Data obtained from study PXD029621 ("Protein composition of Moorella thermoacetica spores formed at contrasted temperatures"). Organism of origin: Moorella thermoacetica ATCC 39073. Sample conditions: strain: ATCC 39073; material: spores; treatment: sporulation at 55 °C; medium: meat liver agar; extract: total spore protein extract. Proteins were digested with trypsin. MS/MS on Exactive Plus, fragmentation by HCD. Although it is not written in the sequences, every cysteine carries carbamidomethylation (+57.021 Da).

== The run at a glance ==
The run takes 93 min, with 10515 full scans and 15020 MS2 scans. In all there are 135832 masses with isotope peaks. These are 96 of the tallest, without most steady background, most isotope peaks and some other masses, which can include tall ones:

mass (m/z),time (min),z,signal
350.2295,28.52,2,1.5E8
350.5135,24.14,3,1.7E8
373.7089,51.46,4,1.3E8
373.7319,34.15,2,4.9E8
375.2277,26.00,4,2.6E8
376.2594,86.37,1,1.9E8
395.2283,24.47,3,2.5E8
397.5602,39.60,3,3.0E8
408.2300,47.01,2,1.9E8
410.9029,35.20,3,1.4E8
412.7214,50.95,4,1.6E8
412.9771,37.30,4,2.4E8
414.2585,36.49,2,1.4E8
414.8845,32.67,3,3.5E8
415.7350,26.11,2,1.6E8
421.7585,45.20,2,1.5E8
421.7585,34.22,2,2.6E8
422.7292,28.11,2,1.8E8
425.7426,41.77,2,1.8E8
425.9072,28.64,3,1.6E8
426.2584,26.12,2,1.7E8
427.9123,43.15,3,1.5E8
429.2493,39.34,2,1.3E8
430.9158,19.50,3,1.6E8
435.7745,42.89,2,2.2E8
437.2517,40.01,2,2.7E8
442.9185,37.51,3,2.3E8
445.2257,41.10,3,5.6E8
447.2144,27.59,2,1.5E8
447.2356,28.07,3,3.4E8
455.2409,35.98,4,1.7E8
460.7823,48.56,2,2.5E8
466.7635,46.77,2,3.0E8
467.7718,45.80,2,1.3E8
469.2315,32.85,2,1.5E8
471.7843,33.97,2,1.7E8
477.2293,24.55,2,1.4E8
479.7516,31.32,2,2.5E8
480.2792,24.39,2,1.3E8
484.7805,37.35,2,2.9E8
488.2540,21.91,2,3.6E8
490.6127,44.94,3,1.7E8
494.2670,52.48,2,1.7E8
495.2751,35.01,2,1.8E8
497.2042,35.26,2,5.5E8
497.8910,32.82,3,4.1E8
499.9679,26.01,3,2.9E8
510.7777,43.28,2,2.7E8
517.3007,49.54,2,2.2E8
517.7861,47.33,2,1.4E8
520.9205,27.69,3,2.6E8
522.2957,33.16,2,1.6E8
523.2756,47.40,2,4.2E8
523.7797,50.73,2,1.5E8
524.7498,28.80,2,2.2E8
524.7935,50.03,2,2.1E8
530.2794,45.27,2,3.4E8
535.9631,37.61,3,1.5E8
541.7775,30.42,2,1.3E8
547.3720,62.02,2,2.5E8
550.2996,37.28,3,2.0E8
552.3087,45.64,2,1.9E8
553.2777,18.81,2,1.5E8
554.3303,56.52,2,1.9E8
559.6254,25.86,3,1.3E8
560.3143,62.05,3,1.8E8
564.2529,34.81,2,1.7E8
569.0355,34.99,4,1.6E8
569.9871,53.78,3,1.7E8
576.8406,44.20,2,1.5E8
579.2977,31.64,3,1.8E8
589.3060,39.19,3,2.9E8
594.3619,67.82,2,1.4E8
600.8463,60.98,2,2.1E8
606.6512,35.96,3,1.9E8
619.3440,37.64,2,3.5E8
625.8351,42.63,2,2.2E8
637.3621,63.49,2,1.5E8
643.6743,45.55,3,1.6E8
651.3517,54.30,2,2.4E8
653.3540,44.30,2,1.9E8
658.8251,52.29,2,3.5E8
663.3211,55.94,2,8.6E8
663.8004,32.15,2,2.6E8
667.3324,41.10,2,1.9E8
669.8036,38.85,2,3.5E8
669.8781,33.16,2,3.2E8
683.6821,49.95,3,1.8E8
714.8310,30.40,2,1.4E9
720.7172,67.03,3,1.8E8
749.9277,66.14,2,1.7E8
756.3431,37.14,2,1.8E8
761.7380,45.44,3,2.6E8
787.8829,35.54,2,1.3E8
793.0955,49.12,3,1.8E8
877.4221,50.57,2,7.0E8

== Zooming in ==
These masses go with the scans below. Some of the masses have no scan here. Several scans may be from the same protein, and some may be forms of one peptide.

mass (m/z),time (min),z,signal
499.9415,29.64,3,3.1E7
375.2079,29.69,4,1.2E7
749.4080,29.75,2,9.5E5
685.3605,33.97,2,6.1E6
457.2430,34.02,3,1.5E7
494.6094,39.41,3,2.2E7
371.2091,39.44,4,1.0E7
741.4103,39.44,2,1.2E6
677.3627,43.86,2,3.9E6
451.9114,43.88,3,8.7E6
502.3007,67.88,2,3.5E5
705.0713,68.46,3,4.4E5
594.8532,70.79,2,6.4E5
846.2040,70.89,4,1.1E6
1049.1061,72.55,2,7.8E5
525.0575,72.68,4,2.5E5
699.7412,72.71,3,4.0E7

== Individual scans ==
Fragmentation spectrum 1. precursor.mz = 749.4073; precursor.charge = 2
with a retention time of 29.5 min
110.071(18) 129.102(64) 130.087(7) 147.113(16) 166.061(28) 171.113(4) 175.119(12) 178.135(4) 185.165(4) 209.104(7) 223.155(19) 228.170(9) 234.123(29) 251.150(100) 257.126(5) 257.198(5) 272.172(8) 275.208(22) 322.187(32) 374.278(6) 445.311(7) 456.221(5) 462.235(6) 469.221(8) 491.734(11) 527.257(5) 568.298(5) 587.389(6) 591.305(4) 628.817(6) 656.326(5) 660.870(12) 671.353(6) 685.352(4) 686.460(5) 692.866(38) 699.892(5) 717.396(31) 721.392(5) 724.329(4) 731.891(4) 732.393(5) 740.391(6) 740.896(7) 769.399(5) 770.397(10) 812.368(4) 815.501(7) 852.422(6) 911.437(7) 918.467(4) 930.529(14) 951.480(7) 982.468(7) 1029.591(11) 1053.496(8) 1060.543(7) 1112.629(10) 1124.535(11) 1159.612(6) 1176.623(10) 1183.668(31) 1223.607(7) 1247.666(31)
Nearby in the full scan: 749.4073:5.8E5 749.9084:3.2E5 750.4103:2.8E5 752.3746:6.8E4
Best hit: LHAM[Oxidation]VDEVAAAVKK
How sure: 0.99
Also possible: none
From: Pyruvate, phosphate dikinase (Moth_0607, Q2RKV2)
Explained peaks: b_2 (251.150); y_1-H2O (129.102); y_13^2 (692.866); b_3 (322.187); y_12 (1247.666); y_12-CH4SO (1183.668); y_2 (275.208); a_2 (223.155); imm H (110.071); y_1 (147.113); y_9 (930.529); y_13-CH4SO^2 (660.870); y_10 (1029.591); b_9^2 (491.734); b_11 (1124.535); y_11-CH4SO (1112.629); y_11 (1176.623); int. VK (228.170); b_10 (1053.496); b_4 (469.221); b_12 (1223.607); b_8 (911.437); y_4 (445.311); prec-NH3^2 (740.896); y_1-NH3 (130.087); int. HA (209.104); y_8 (815.501); b_11-CH4SO (1060.543); b_9 (982.468); prec-H2O^2 (740.391); y_3 (374.278); y_11-NH3 (1159.612); y_6 (587.389); b_5 (568.298); b_10^2 (527.257); y_7 (686.460); y_2-H2O (257.198); b_8^2 (456.221); int. VA (171.113); b_7 (812.368); b_9-CH4SO (918.467)

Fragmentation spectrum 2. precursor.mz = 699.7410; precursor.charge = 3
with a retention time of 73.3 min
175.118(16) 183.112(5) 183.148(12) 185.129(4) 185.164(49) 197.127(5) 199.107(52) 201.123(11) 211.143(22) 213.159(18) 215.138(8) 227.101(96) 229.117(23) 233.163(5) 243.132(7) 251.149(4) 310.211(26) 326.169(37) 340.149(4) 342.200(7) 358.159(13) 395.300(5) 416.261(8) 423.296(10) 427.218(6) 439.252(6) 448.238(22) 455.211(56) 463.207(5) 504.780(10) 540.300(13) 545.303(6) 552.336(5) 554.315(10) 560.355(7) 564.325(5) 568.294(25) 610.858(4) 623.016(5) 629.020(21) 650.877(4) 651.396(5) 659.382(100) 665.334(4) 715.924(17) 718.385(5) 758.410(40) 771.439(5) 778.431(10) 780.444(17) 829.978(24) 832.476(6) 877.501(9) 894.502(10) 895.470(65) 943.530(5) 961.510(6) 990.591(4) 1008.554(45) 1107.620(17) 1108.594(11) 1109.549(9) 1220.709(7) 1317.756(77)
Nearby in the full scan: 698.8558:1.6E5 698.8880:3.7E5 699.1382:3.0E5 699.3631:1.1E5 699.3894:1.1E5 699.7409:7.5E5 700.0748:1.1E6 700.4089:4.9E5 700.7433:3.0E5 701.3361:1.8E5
Best hit: VLPEVEIPLVIHVNELQR
How sure: 0.99
Also possible: none
From: Pyruvate, phosphate dikinase (Moth_0607, Q2RKV2)
Explained peaks: y_11^2 (659.382); int. PE (227.101); y_11 (1317.756); y_7 (895.470); int. PEVE (455.211); int. PE-CO (199.107); a_2 (185.164); y_8 (1008.554); y_6 (758.410); int. PEV (326.169); b_3 (310.211); int. PEVEI (568.294); y_14^2 (829.978); int. EV (229.117); int. LP (211.143); y_7^2 (448.238); y_16^3 (629.020); b_2 (213.159); y_12^2 (715.924); y_9 (1107.620); b_7 (780.444); y_1 (175.118); int. EVE (358.159); int. LP-CO (183.148); int. EV-CO (201.123); y_8^2 (504.780); y_9^2 (554.315); int. IPLV (423.296); y_15^2 (894.502); b_8 (877.501); y_3 (416.261); int. EI-CO (215.138); int. PLVIH (560.355); int. EI (243.132); y_10 (1220.709); int. VEI (342.200); b_4 (439.252); b_15-H2O^2 (832.476); y_4 (545.303); y_13-H2O^2 (771.439); y_10^2 (610.858); b_9 (990.591); int. EVE-H2O (340.149); int. IH (251.149)

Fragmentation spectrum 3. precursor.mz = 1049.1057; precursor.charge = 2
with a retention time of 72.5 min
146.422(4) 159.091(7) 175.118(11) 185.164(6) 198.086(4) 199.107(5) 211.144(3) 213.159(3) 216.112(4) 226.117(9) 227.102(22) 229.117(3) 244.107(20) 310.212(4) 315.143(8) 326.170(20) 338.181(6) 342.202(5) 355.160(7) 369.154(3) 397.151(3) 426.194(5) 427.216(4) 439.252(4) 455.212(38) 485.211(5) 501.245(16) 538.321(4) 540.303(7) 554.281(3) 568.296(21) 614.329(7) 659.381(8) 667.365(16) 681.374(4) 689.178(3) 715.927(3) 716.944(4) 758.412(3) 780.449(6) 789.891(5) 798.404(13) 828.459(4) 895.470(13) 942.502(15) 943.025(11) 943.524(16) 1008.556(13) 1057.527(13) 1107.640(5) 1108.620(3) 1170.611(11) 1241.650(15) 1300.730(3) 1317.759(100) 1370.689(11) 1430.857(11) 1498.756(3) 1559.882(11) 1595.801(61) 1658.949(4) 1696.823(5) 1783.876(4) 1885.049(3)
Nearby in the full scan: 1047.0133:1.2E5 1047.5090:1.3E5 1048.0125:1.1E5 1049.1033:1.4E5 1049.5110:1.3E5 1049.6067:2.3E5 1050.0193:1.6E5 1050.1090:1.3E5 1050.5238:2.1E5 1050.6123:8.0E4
The same neutral mass as scan 2, in a different charge state. Shared peaks include that scan's b_7, y_1, y_6, y_7, y_8, y_11, y_11^2 and y_12^2.
Best hit: VLPEVEIPLVIHVNELQR
How sure: 0.99
Also possible: none
From: Pyruvate, phosphate dikinase (Moth_0607, Q2RKV2)
Explained peaks: y_11 (1317.759); int. PEVE (455.212); int. PEVEI (568.296); int. PEV (326.170); y_16^2 13C (943.524); b_6 (667.365); y_8 (1008.556); y_7 (895.470); y_1 (175.118); y_12 (1430.857); y_16^2 (943.025); y_13 (1559.882); y_11^2 (659.381); a_2 (185.164); b_7 (780.449); int. VEI (342.202); b_4 (439.252); b_3 (310.212); b_5 (538.321); y_14 (1658.949); y_6 (758.412); b_2 (213.159); y_16 (1885.049); y_12^2 (715.927); y_11-NH3 (1300.730)

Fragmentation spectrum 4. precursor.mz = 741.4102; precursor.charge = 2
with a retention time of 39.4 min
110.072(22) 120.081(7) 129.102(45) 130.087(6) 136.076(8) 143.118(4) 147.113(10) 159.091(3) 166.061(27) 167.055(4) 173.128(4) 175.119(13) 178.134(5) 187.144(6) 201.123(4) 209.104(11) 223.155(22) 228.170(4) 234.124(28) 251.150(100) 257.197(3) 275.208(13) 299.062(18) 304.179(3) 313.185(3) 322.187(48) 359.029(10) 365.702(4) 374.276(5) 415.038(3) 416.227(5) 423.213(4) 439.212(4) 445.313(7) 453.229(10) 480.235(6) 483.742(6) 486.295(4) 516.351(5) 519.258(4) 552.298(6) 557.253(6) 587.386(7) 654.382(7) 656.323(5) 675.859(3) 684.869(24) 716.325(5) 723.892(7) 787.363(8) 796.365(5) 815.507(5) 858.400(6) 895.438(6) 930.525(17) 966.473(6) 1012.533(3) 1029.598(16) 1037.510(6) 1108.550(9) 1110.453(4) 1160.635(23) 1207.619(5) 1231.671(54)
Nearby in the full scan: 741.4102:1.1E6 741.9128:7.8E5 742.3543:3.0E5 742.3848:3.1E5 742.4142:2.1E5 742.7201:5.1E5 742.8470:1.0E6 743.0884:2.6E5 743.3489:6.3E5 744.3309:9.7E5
Relative to scan 1, the neutral mass is about 15.99 Da lighter. Recurring here: that scan's b_3, y_1, y_2, y_3, y_4, y_6, y_9 and y_10. Moved by the same mass: scan 1's b_4 to 453.229, b_5 to 552.298, b_7 to 796.365, b_8 to 895.438, b_9 to 966.473.
Best hit: LHAMVDEVAAAVKK
How sure: 0.99
Also possible: none
From: Pyruvate, phosphate dikinase (Moth_0607, Q2RKV2)
Explained peaks: b_2 (251.150); y_12 (1231.671); b_3 (322.187); y_1-H2O (129.102); y_13^2 (684.869); y_11 (1160.635); imm H (110.072); a_2 (223.155); y_9 (930.525); y_10 (1029.598); y_2 (275.208); int. HA (209.104); y_1 (147.113); b_4 (453.229); b_11 (1108.550); y_6 (587.386); y_4 (445.313); b_5 (552.298); b_9^2 (483.742); b_9 (966.473); b_10 (1037.510); b_8 (895.438); y_1-NH3 (130.087); y_3 (374.276); y_5 (516.351); b_12 (1207.619); b_7 (796.365); int. VK (228.170); b_10^2 (519.258); b_8-H2O^2 (439.212); y_2-H2O (257.197); b_3-H2O (304.179); y_13-H2O^2 (675.859); int. VAAA (313.185)

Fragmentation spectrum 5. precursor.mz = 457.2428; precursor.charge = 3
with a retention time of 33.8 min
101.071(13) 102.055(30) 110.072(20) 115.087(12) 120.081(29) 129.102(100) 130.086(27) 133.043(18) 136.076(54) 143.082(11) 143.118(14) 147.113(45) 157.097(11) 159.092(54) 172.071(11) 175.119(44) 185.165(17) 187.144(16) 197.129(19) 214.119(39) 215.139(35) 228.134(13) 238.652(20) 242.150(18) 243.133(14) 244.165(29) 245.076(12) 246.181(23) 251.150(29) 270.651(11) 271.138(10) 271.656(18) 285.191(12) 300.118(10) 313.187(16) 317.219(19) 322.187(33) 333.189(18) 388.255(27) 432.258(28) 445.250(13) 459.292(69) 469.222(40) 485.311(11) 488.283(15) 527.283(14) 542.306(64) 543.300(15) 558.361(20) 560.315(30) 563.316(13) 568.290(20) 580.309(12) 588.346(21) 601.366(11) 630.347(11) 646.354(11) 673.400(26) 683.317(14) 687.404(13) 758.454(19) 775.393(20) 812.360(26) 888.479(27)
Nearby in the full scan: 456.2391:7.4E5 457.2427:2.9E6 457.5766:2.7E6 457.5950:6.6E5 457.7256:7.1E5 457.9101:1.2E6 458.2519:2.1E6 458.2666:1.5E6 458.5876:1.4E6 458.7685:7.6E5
Against scan 1, this peptide measures about 128.09 Da lighter. Recurring here: scan 1's b_2, b_3, b_4, b_5, b_7 and y_1. Shifted by that mass: scan 1's y_3 to 246.181 (y_2 here), y_4 to 317.219 (y_3 here), y_6 to 459.292 (y_5 here), y_7 to 558.361 (y_6 here), y_8 to 687.404 (y_7 here).
Best hit: LHAM[Oxidation]VDEVAAAVK
How sure: 0.99
Also possible: none
From: Pyruvate, phosphate dikinase (Moth_0607, Q2RKV2)
Explained peaks: y_1-H2O (129.102); y_5 (459.292); y_1 (147.113); b_4 (469.222); int. AAA (214.119); b_3 (322.187); imm E (102.055); b_2 (251.150); y_4 (388.255); y_1-NH3 (130.086); b_7 (812.360); y_2 (246.181); b_5 (568.290); y_6 (558.361); imm H (110.072); y_3 (317.219); int. VAA (242.150); int. VAAA (313.187); b_6 (683.317); y_7 (687.404)

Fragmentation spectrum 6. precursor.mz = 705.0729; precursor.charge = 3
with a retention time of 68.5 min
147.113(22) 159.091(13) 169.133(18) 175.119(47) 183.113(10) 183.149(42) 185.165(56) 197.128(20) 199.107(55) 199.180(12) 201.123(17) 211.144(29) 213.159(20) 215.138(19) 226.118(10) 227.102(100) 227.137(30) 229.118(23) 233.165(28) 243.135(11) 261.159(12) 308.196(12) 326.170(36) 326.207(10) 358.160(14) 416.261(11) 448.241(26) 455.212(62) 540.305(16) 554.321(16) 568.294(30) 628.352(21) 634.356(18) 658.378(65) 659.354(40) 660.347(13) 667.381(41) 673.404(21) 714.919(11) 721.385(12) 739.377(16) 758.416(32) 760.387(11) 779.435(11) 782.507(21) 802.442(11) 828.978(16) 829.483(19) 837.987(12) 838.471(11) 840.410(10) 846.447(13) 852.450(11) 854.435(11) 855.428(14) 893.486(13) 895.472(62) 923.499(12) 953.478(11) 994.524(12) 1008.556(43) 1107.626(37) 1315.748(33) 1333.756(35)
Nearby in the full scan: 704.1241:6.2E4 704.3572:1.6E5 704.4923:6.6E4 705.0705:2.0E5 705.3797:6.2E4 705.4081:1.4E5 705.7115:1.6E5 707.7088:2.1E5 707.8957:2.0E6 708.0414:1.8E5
Compared with scan 2, the neutral mass is about 16.00 Da heavier. The peaks in common include that scan's y_1, y_3, y_6, y_7, y_7^2, y_8, y_9 and y_9^2. Shifted by that mass, divided by the ion's charge: scan 2's y_11 to 1333.756, y_11^2 to 667.381, y_14^2 to 837.987, y_16^3 to 634.356.
Best hit: VLPEVEIP[Oxidation]LVIHVNELQR
How sure: 0.75
Also possible: something unlisted 0.25
From: Pyruvate, phosphate dikinase (Moth_0607, Q2RKV2), if the peptide is right
Explained peaks: int. PE (227.102); y_11-H2O^2 (658.378); y_7 (895.472); int. PEVE (455.212); a_2 (185.165); int. PE-CO (199.107); y_1 (175.119); y_8 (1008.556); int. LP-CO (183.149); y_11^2 (667.381); y_5 (659.354); y_9 (1107.626); int. PEV (326.170); y_11 (1333.756); y_11-H2O (1315.748); y_6 (758.416); int. IP[Oxidation] (227.137); int. PEVEI (568.294); int. LP (211.144); y_7^2 (448.241); int. EV (229.118); b_2 (213.159); y_14-H2O^2 13C (829.483); int. EI-CO (215.138); y_16^3 (634.356); int. EV-CO (201.123); y_9^2 (554.321); y_14-H2O^2 (828.978); int. EVE (358.160); y_14^2 (837.987); y_3 (416.261); y_13-H2O^2 (779.435); int. EI (243.135); y_12-H2O^2 (714.919); int. P[Oxidation]LV (326.207)

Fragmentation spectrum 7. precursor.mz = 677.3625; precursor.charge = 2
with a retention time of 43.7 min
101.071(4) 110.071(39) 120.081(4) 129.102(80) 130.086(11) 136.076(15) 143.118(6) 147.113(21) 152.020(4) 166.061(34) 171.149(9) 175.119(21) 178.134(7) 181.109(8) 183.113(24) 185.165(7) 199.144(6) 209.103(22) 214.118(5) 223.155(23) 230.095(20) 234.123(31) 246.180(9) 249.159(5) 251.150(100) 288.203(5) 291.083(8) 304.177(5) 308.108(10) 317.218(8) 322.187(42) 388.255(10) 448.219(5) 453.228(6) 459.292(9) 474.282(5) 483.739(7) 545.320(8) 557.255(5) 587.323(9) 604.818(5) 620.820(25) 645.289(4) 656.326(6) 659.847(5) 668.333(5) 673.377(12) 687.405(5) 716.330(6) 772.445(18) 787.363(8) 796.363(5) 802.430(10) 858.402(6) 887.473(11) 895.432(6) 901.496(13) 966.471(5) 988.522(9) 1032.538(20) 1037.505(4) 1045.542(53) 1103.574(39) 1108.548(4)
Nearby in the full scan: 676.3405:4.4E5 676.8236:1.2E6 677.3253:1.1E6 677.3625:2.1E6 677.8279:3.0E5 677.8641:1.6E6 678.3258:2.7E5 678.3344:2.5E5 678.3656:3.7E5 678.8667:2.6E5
Against scan 5, the neutral mass is about 16.00 Da lighter. Shared peaks include that scan's b_2, b_3, y_1, y_2, y_3, y_4, y_5 and y_7. Moved by the same mass: scan 5's b_4 to 453.228, b_7 to 796.363.
Best hit: LHAMVDEVAAAVK
How sure: 0.99
Also possible: none
From: Pyruvate, phosphate dikinase (Moth_0607, Q2RKV2)
Explained peaks: b_2 (251.150); y_1-H2O (129.102); b_3 (322.187); imm H (110.071); y_11 (1103.574); y_12^2 (620.820); a_2 (223.155); int. HA (209.103); y_1 (147.113); y_10 (1032.538); y_9 (901.496); y_1-NH3 (130.086); y_4 (388.255); y_8 (802.430); y_5 (459.292); y_2 (246.180); y_3 (317.218); int. HA-CO (181.109); b_9^2 (483.739); b_8 (895.432); b_4 (453.228); b_7 (796.363); int. AAA (214.118); y_7 (687.405); b_3-H2O (304.177); b_8^2 (448.219); b_9 (966.471); b_11 (1108.548); b_10 (1037.505)

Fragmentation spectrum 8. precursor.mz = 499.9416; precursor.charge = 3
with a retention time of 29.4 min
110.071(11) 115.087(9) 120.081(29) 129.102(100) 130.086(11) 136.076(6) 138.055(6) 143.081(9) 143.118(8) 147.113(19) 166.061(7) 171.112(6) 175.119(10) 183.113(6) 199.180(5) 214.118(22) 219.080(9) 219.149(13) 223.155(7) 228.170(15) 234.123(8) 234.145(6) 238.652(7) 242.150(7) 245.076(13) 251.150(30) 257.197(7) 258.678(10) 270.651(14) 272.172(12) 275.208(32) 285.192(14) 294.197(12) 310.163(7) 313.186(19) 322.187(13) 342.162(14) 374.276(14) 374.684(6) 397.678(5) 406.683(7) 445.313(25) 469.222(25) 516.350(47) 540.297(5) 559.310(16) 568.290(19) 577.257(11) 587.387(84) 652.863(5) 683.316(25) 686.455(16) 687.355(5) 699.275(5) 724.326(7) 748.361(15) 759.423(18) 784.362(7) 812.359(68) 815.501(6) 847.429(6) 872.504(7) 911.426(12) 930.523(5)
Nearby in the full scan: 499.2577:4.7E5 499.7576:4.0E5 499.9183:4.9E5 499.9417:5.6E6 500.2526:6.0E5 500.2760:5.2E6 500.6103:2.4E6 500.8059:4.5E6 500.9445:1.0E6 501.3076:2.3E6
Same neutral mass as scan 1, in a different charge state and at about the same time. Shared peaks include that scan's y_1, y_2, y_3, y_4, y_6, y_7, y_8 and y_9.
Best hit: LHAM[Oxidation]VDEVAAAVKK
How sure: 0.99
Also possible: none
From: Pyruvate, phosphate dikinase (Moth_0607, Q2RKV2)
Explained peaks: y_1-H2O (129.102); y_6 (587.387); b_7 (812.359); y_5 (516.350); y_2 (275.208); b_2 (251.150); b_4 (469.222); b_6 (683.316); y_4 (445.313); int. AAA (214.118); int. VAAA (313.186); y_1 (147.113); b_5 (568.290); y_7 (686.455); b_7-CH4SO (748.361); int. VK (228.170); y_3 (374.276); b_6^2 (342.162); int. DE (245.076); b_3 (322.187); y_6^2 (294.197); b_8 (911.426); imm H (110.071); y_1-NH3 (130.086); y_5^2 (258.678); int. AA (143.081); int. AM[Oxidation] (219.080); int. AA-CO (115.087); int. VA-CO (143.118); a_7 (784.362); y_2-H2O (257.197); a_2 (223.155); b_7^2 (406.683); int. VAA (242.150); int. VA (171.112); y_8 (815.501); b_8-CH4SO (847.429); a_5 (540.297); b_7-H2O^2 (397.678); y_9 (930.523)

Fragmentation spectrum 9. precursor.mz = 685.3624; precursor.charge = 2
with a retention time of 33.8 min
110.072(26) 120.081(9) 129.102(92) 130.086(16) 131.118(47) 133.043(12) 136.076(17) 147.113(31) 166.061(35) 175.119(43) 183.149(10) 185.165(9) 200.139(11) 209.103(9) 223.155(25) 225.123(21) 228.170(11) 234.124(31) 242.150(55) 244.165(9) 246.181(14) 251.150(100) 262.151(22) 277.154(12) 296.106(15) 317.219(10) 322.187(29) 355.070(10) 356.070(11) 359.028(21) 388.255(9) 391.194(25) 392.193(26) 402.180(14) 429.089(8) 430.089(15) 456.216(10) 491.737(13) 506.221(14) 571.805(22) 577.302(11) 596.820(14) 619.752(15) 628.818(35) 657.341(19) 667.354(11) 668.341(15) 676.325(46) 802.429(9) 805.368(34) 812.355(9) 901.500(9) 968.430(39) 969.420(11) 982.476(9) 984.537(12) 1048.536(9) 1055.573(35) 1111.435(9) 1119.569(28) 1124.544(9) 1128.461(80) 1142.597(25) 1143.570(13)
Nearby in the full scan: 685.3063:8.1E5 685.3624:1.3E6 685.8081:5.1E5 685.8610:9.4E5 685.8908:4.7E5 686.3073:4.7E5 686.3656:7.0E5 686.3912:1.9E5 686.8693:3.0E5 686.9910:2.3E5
Same neutral mass as scan 5, in a different charge state and at about the same time. The peaks in common include that scan's b_2, b_3, b_7, y_1, y_2, y_3 and y_4.
Best hit: LHAM[Oxidation]VDEVAAAVK
How sure: 0.99
Also possible: none
From: Pyruvate, phosphate dikinase (Moth_0607, Q2RKV2)
Explained peaks: b_2 (251.150); y_1-H2O (129.102); y_11-CH4SO (1055.573); y_12^2 (628.818); y_1 (147.113); b_3 (322.187); y_11 (1119.569); imm H (110.072); a_2 (223.155); y_1-NH3 (130.086); y_2 (246.181); y_12-CH4SO^2 (596.820); b_9^2 (491.737); y_10-CH4SO (984.537); y_2-H2O (228.170); b_8^2 (456.216); y_3 (317.219); y_9 (901.500); y_4 (388.255); y_8 (802.429); b_11 (1124.544); y_10 (1048.536); b_7 (812.355)
Probable co-eluting peptide: LQCYEGLDESR (2+), giving y_1 (175.119); b_2 (242.150); y_2 (262.151); y_3 (391.194); b_3 (402.180); y_4 (506.221); y_6 (676.325); y_7 (805.368); y_8 (968.430); y_9 (1128.461)

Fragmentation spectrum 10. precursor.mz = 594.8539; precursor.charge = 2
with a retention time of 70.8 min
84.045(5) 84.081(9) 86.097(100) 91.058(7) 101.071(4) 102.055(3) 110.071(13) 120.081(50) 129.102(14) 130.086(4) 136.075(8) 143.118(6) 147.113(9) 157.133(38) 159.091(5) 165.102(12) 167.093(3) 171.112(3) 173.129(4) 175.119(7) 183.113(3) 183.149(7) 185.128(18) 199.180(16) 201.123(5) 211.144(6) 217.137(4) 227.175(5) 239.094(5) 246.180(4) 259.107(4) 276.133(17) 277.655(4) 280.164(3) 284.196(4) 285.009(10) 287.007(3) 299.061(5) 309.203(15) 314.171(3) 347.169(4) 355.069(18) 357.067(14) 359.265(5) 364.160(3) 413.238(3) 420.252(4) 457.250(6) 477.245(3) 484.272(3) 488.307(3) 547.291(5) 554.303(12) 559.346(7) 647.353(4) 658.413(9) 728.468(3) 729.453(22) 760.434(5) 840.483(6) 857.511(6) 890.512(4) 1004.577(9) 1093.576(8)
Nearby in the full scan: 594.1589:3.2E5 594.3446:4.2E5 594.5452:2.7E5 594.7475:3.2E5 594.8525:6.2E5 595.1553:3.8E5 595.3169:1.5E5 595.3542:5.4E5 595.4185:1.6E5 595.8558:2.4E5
Best hit: AIFQAVAQ[Deamidated]LVK
How sure: 0.99
Also possible: none
From: Pyruvate, phosphate dikinase (Moth_0607, Q2RKV2)
Explained peaks: imm L/I (86.097); imm F (120.081); a_2 (157.133); y_7 (729.453); b_2 (185.128); int. FQ (276.133); y_1-H2O (129.102); y_6 (658.413); y_9 (1004.577); imm K-NH3 (84.081); y_1 (147.113); y_5 (559.346); y_8-NH3 (840.483); y_8 (857.511); int. AV-CO (143.118); imm Q-NH3 (84.045); y_3 (359.265); int. FQA (347.169); y_2 (246.180); y_1-NH3 (130.086); imm Q (101.071); int. VAQ[Deamidated]L (413.238); y_4 (488.307); int. AV (171.112); int. AQ[Deamidated]L (314.171)

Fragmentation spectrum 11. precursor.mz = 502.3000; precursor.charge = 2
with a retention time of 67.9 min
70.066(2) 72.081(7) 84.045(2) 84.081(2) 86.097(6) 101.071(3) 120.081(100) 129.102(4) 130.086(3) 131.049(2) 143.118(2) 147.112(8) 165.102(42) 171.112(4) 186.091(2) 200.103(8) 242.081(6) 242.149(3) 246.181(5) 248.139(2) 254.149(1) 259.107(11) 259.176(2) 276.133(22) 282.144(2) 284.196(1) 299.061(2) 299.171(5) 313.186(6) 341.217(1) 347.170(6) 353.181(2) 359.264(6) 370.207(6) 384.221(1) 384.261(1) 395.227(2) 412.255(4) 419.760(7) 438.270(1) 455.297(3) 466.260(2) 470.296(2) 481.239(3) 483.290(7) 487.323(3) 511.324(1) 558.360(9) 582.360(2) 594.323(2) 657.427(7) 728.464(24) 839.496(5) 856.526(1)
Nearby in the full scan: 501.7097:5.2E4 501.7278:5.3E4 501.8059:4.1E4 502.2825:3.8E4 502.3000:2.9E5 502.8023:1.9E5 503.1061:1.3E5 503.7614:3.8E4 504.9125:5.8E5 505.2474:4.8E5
Compared with scan 10, the neutral mass is about 185.11 Da lighter. Recurring here: scan 10's y_1, y_2 and y_3.
Best hit: FQAVAQLVK
How sure: 0.99
Also possible: none
From: Pyruvate, phosphate dikinase (Moth_0607, Q2RKV2)
Explained peaks: imm F (120.081); y_7 (728.464); b_2 (276.133); b_2-NH3 (259.107); y_5 (558.360); y_1 (147.112); int. QA (200.103); imm V (72.081); y_6 (657.427); int. QAVA (370.207); b_3 (347.170); imm L/I (86.097); int. AQL (313.186); y_3 (359.264); int. QAV (299.171); y_8-NH3 (839.496); y_2 (246.181); int. AV (171.112); int. VAQL (412.255); y_1-H2O (129.102); int. QL (242.149); imm Q (101.071); y_1-NH3 (130.086); y_4 (487.323); imm K-NH3 (84.081); int. AV-CO (143.118); a_2 (248.139); y_4-NH3 (470.296); imm Q-NH3 (84.045); int. QLV (341.217); y_8 (856.526)

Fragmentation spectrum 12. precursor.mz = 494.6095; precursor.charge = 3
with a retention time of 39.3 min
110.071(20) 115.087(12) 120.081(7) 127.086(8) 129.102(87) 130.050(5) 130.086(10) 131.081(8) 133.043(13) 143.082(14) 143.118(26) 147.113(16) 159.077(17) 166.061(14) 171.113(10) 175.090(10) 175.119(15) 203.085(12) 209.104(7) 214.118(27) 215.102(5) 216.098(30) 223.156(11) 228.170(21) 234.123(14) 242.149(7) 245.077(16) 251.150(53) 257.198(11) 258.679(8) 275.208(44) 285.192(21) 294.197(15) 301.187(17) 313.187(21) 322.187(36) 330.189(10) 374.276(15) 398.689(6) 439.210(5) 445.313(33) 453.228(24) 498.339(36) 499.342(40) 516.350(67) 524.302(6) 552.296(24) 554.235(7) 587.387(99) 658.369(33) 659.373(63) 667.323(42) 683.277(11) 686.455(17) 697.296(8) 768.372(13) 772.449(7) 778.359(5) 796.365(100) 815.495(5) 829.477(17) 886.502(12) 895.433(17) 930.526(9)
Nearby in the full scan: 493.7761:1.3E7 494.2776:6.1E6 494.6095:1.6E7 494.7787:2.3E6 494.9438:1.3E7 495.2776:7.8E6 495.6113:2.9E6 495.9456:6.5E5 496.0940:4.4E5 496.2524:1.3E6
Same neutral mass as scan 4, at another charge and at about the same time. Shared peaks include that scan's b_8, y_1, y_2, y_3, y_4, y_5, y_6 and y_9.
Best hit: LHAMVDEVAAAVKK
How sure: 0.99
Also possible: none
From: Pyruvate, phosphate dikinase (Moth_0607, Q2RKV2)
Explained peaks: b_7 (796.365); y_6 (587.387); y_1-H2O (129.102); y_5 (516.350); b_2 (251.150); y_2 (275.208); b_6 (667.323); b_3 (322.187); y_4 (445.313); int. AAA (214.118); int. VA-CO (143.118); b_5 (552.296); b_4 (453.228); int. VK (228.170); int. VAAA (313.187); imm H (110.071); b_8 (895.433); y_7 (686.455); int. DE (245.077); y_1 (147.113); y_3 (374.276); y_6^2 (294.197); int. AA (143.082); a_7 (768.372); int. AA-CO (115.087); int. AM (203.085); y_2-H2O (257.198); int. AM-CO (175.090); y_1-NH3 (130.086); int. VA (171.113); y_9 (930.526); y_5^2 (258.679); int. HA (209.104); int. VAA (242.149); a_5 (524.302); b_7^2 (398.689); b_7-H2O (778.359); int. VD (215.102); b_8-H2O^2 (439.210); y_8 (815.495)

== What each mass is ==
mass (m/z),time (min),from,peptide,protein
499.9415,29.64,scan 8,LHAM[Oxidation]VDEVAAAVKK,"Pyruvate, phosphate dikinase (Q2RKV2)"
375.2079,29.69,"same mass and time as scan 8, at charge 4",LHAM[Oxidation]VDEVAAAVKK,"Pyruvate, phosphate dikinase (Q2RKV2)"
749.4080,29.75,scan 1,LHAM[Oxidation]VDEVAAAVKK,"Pyruvate, phosphate dikinase (Q2RKV2)"
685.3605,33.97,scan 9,LHAM[Oxidation]VDEVAAAVK,"Pyruvate, phosphate dikinase (Q2RKV2)"
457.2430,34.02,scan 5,LHAM[Oxidation]VDEVAAAVK,"Pyruvate, phosphate dikinase (Q2RKV2)"
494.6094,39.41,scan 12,LHAMVDEVAAAVKK,"Pyruvate, phosphate dikinase (Q2RKV2)"
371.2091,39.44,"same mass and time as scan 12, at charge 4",LHAMVDEVAAAVKK,"Pyruvate, phosphate dikinase (Q2RKV2)"
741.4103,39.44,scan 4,LHAMVDEVAAAVKK,"Pyruvate, phosphate dikinase (Q2RKV2)"
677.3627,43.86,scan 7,LHAMVDEVAAAVK,"Pyruvate, phosphate dikinase (Q2RKV2)"
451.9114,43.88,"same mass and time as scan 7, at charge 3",LHAMVDEVAAAVK,"Pyruvate, phosphate dikinase (Q2RKV2)"
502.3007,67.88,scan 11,FQAVAQLVK,"Pyruvate, phosphate dikinase (Q2RKV2)"
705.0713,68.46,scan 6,VLPEVEIP[Oxidation]LVIHVNELQR (uncertain),"Pyruvate, phosphate dikinase (Q2RKV2), if the peptide is right"
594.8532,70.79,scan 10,AIFQAVAQ[Deamidated]LVK,"Pyruvate, phosphate dikinase (Q2RKV2)"
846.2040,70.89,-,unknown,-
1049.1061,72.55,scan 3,VLPEVEIPLVIHVNELQR,"Pyruvate, phosphate dikinase (Q2RKV2)"
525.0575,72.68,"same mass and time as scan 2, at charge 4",VLPEVEIPLVIHVNELQR,"Pyruvate, phosphate dikinase (Q2RKV2)"
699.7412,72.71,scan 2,VLPEVEIPLVIHVNELQR,"Pyruvate, phosphate dikinase (Q2RKV2)"

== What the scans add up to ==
- Scans 1, 2, 3, 4, 5, 7, 8, 9, 10, 11 and 12: 5 peptides of Pyruvate, phosphate dikinase (Moth_0607, Q2RKV2). These scans cover residues 690-700 and 705-736 of its 884 residues. Scan 6 may belong here too.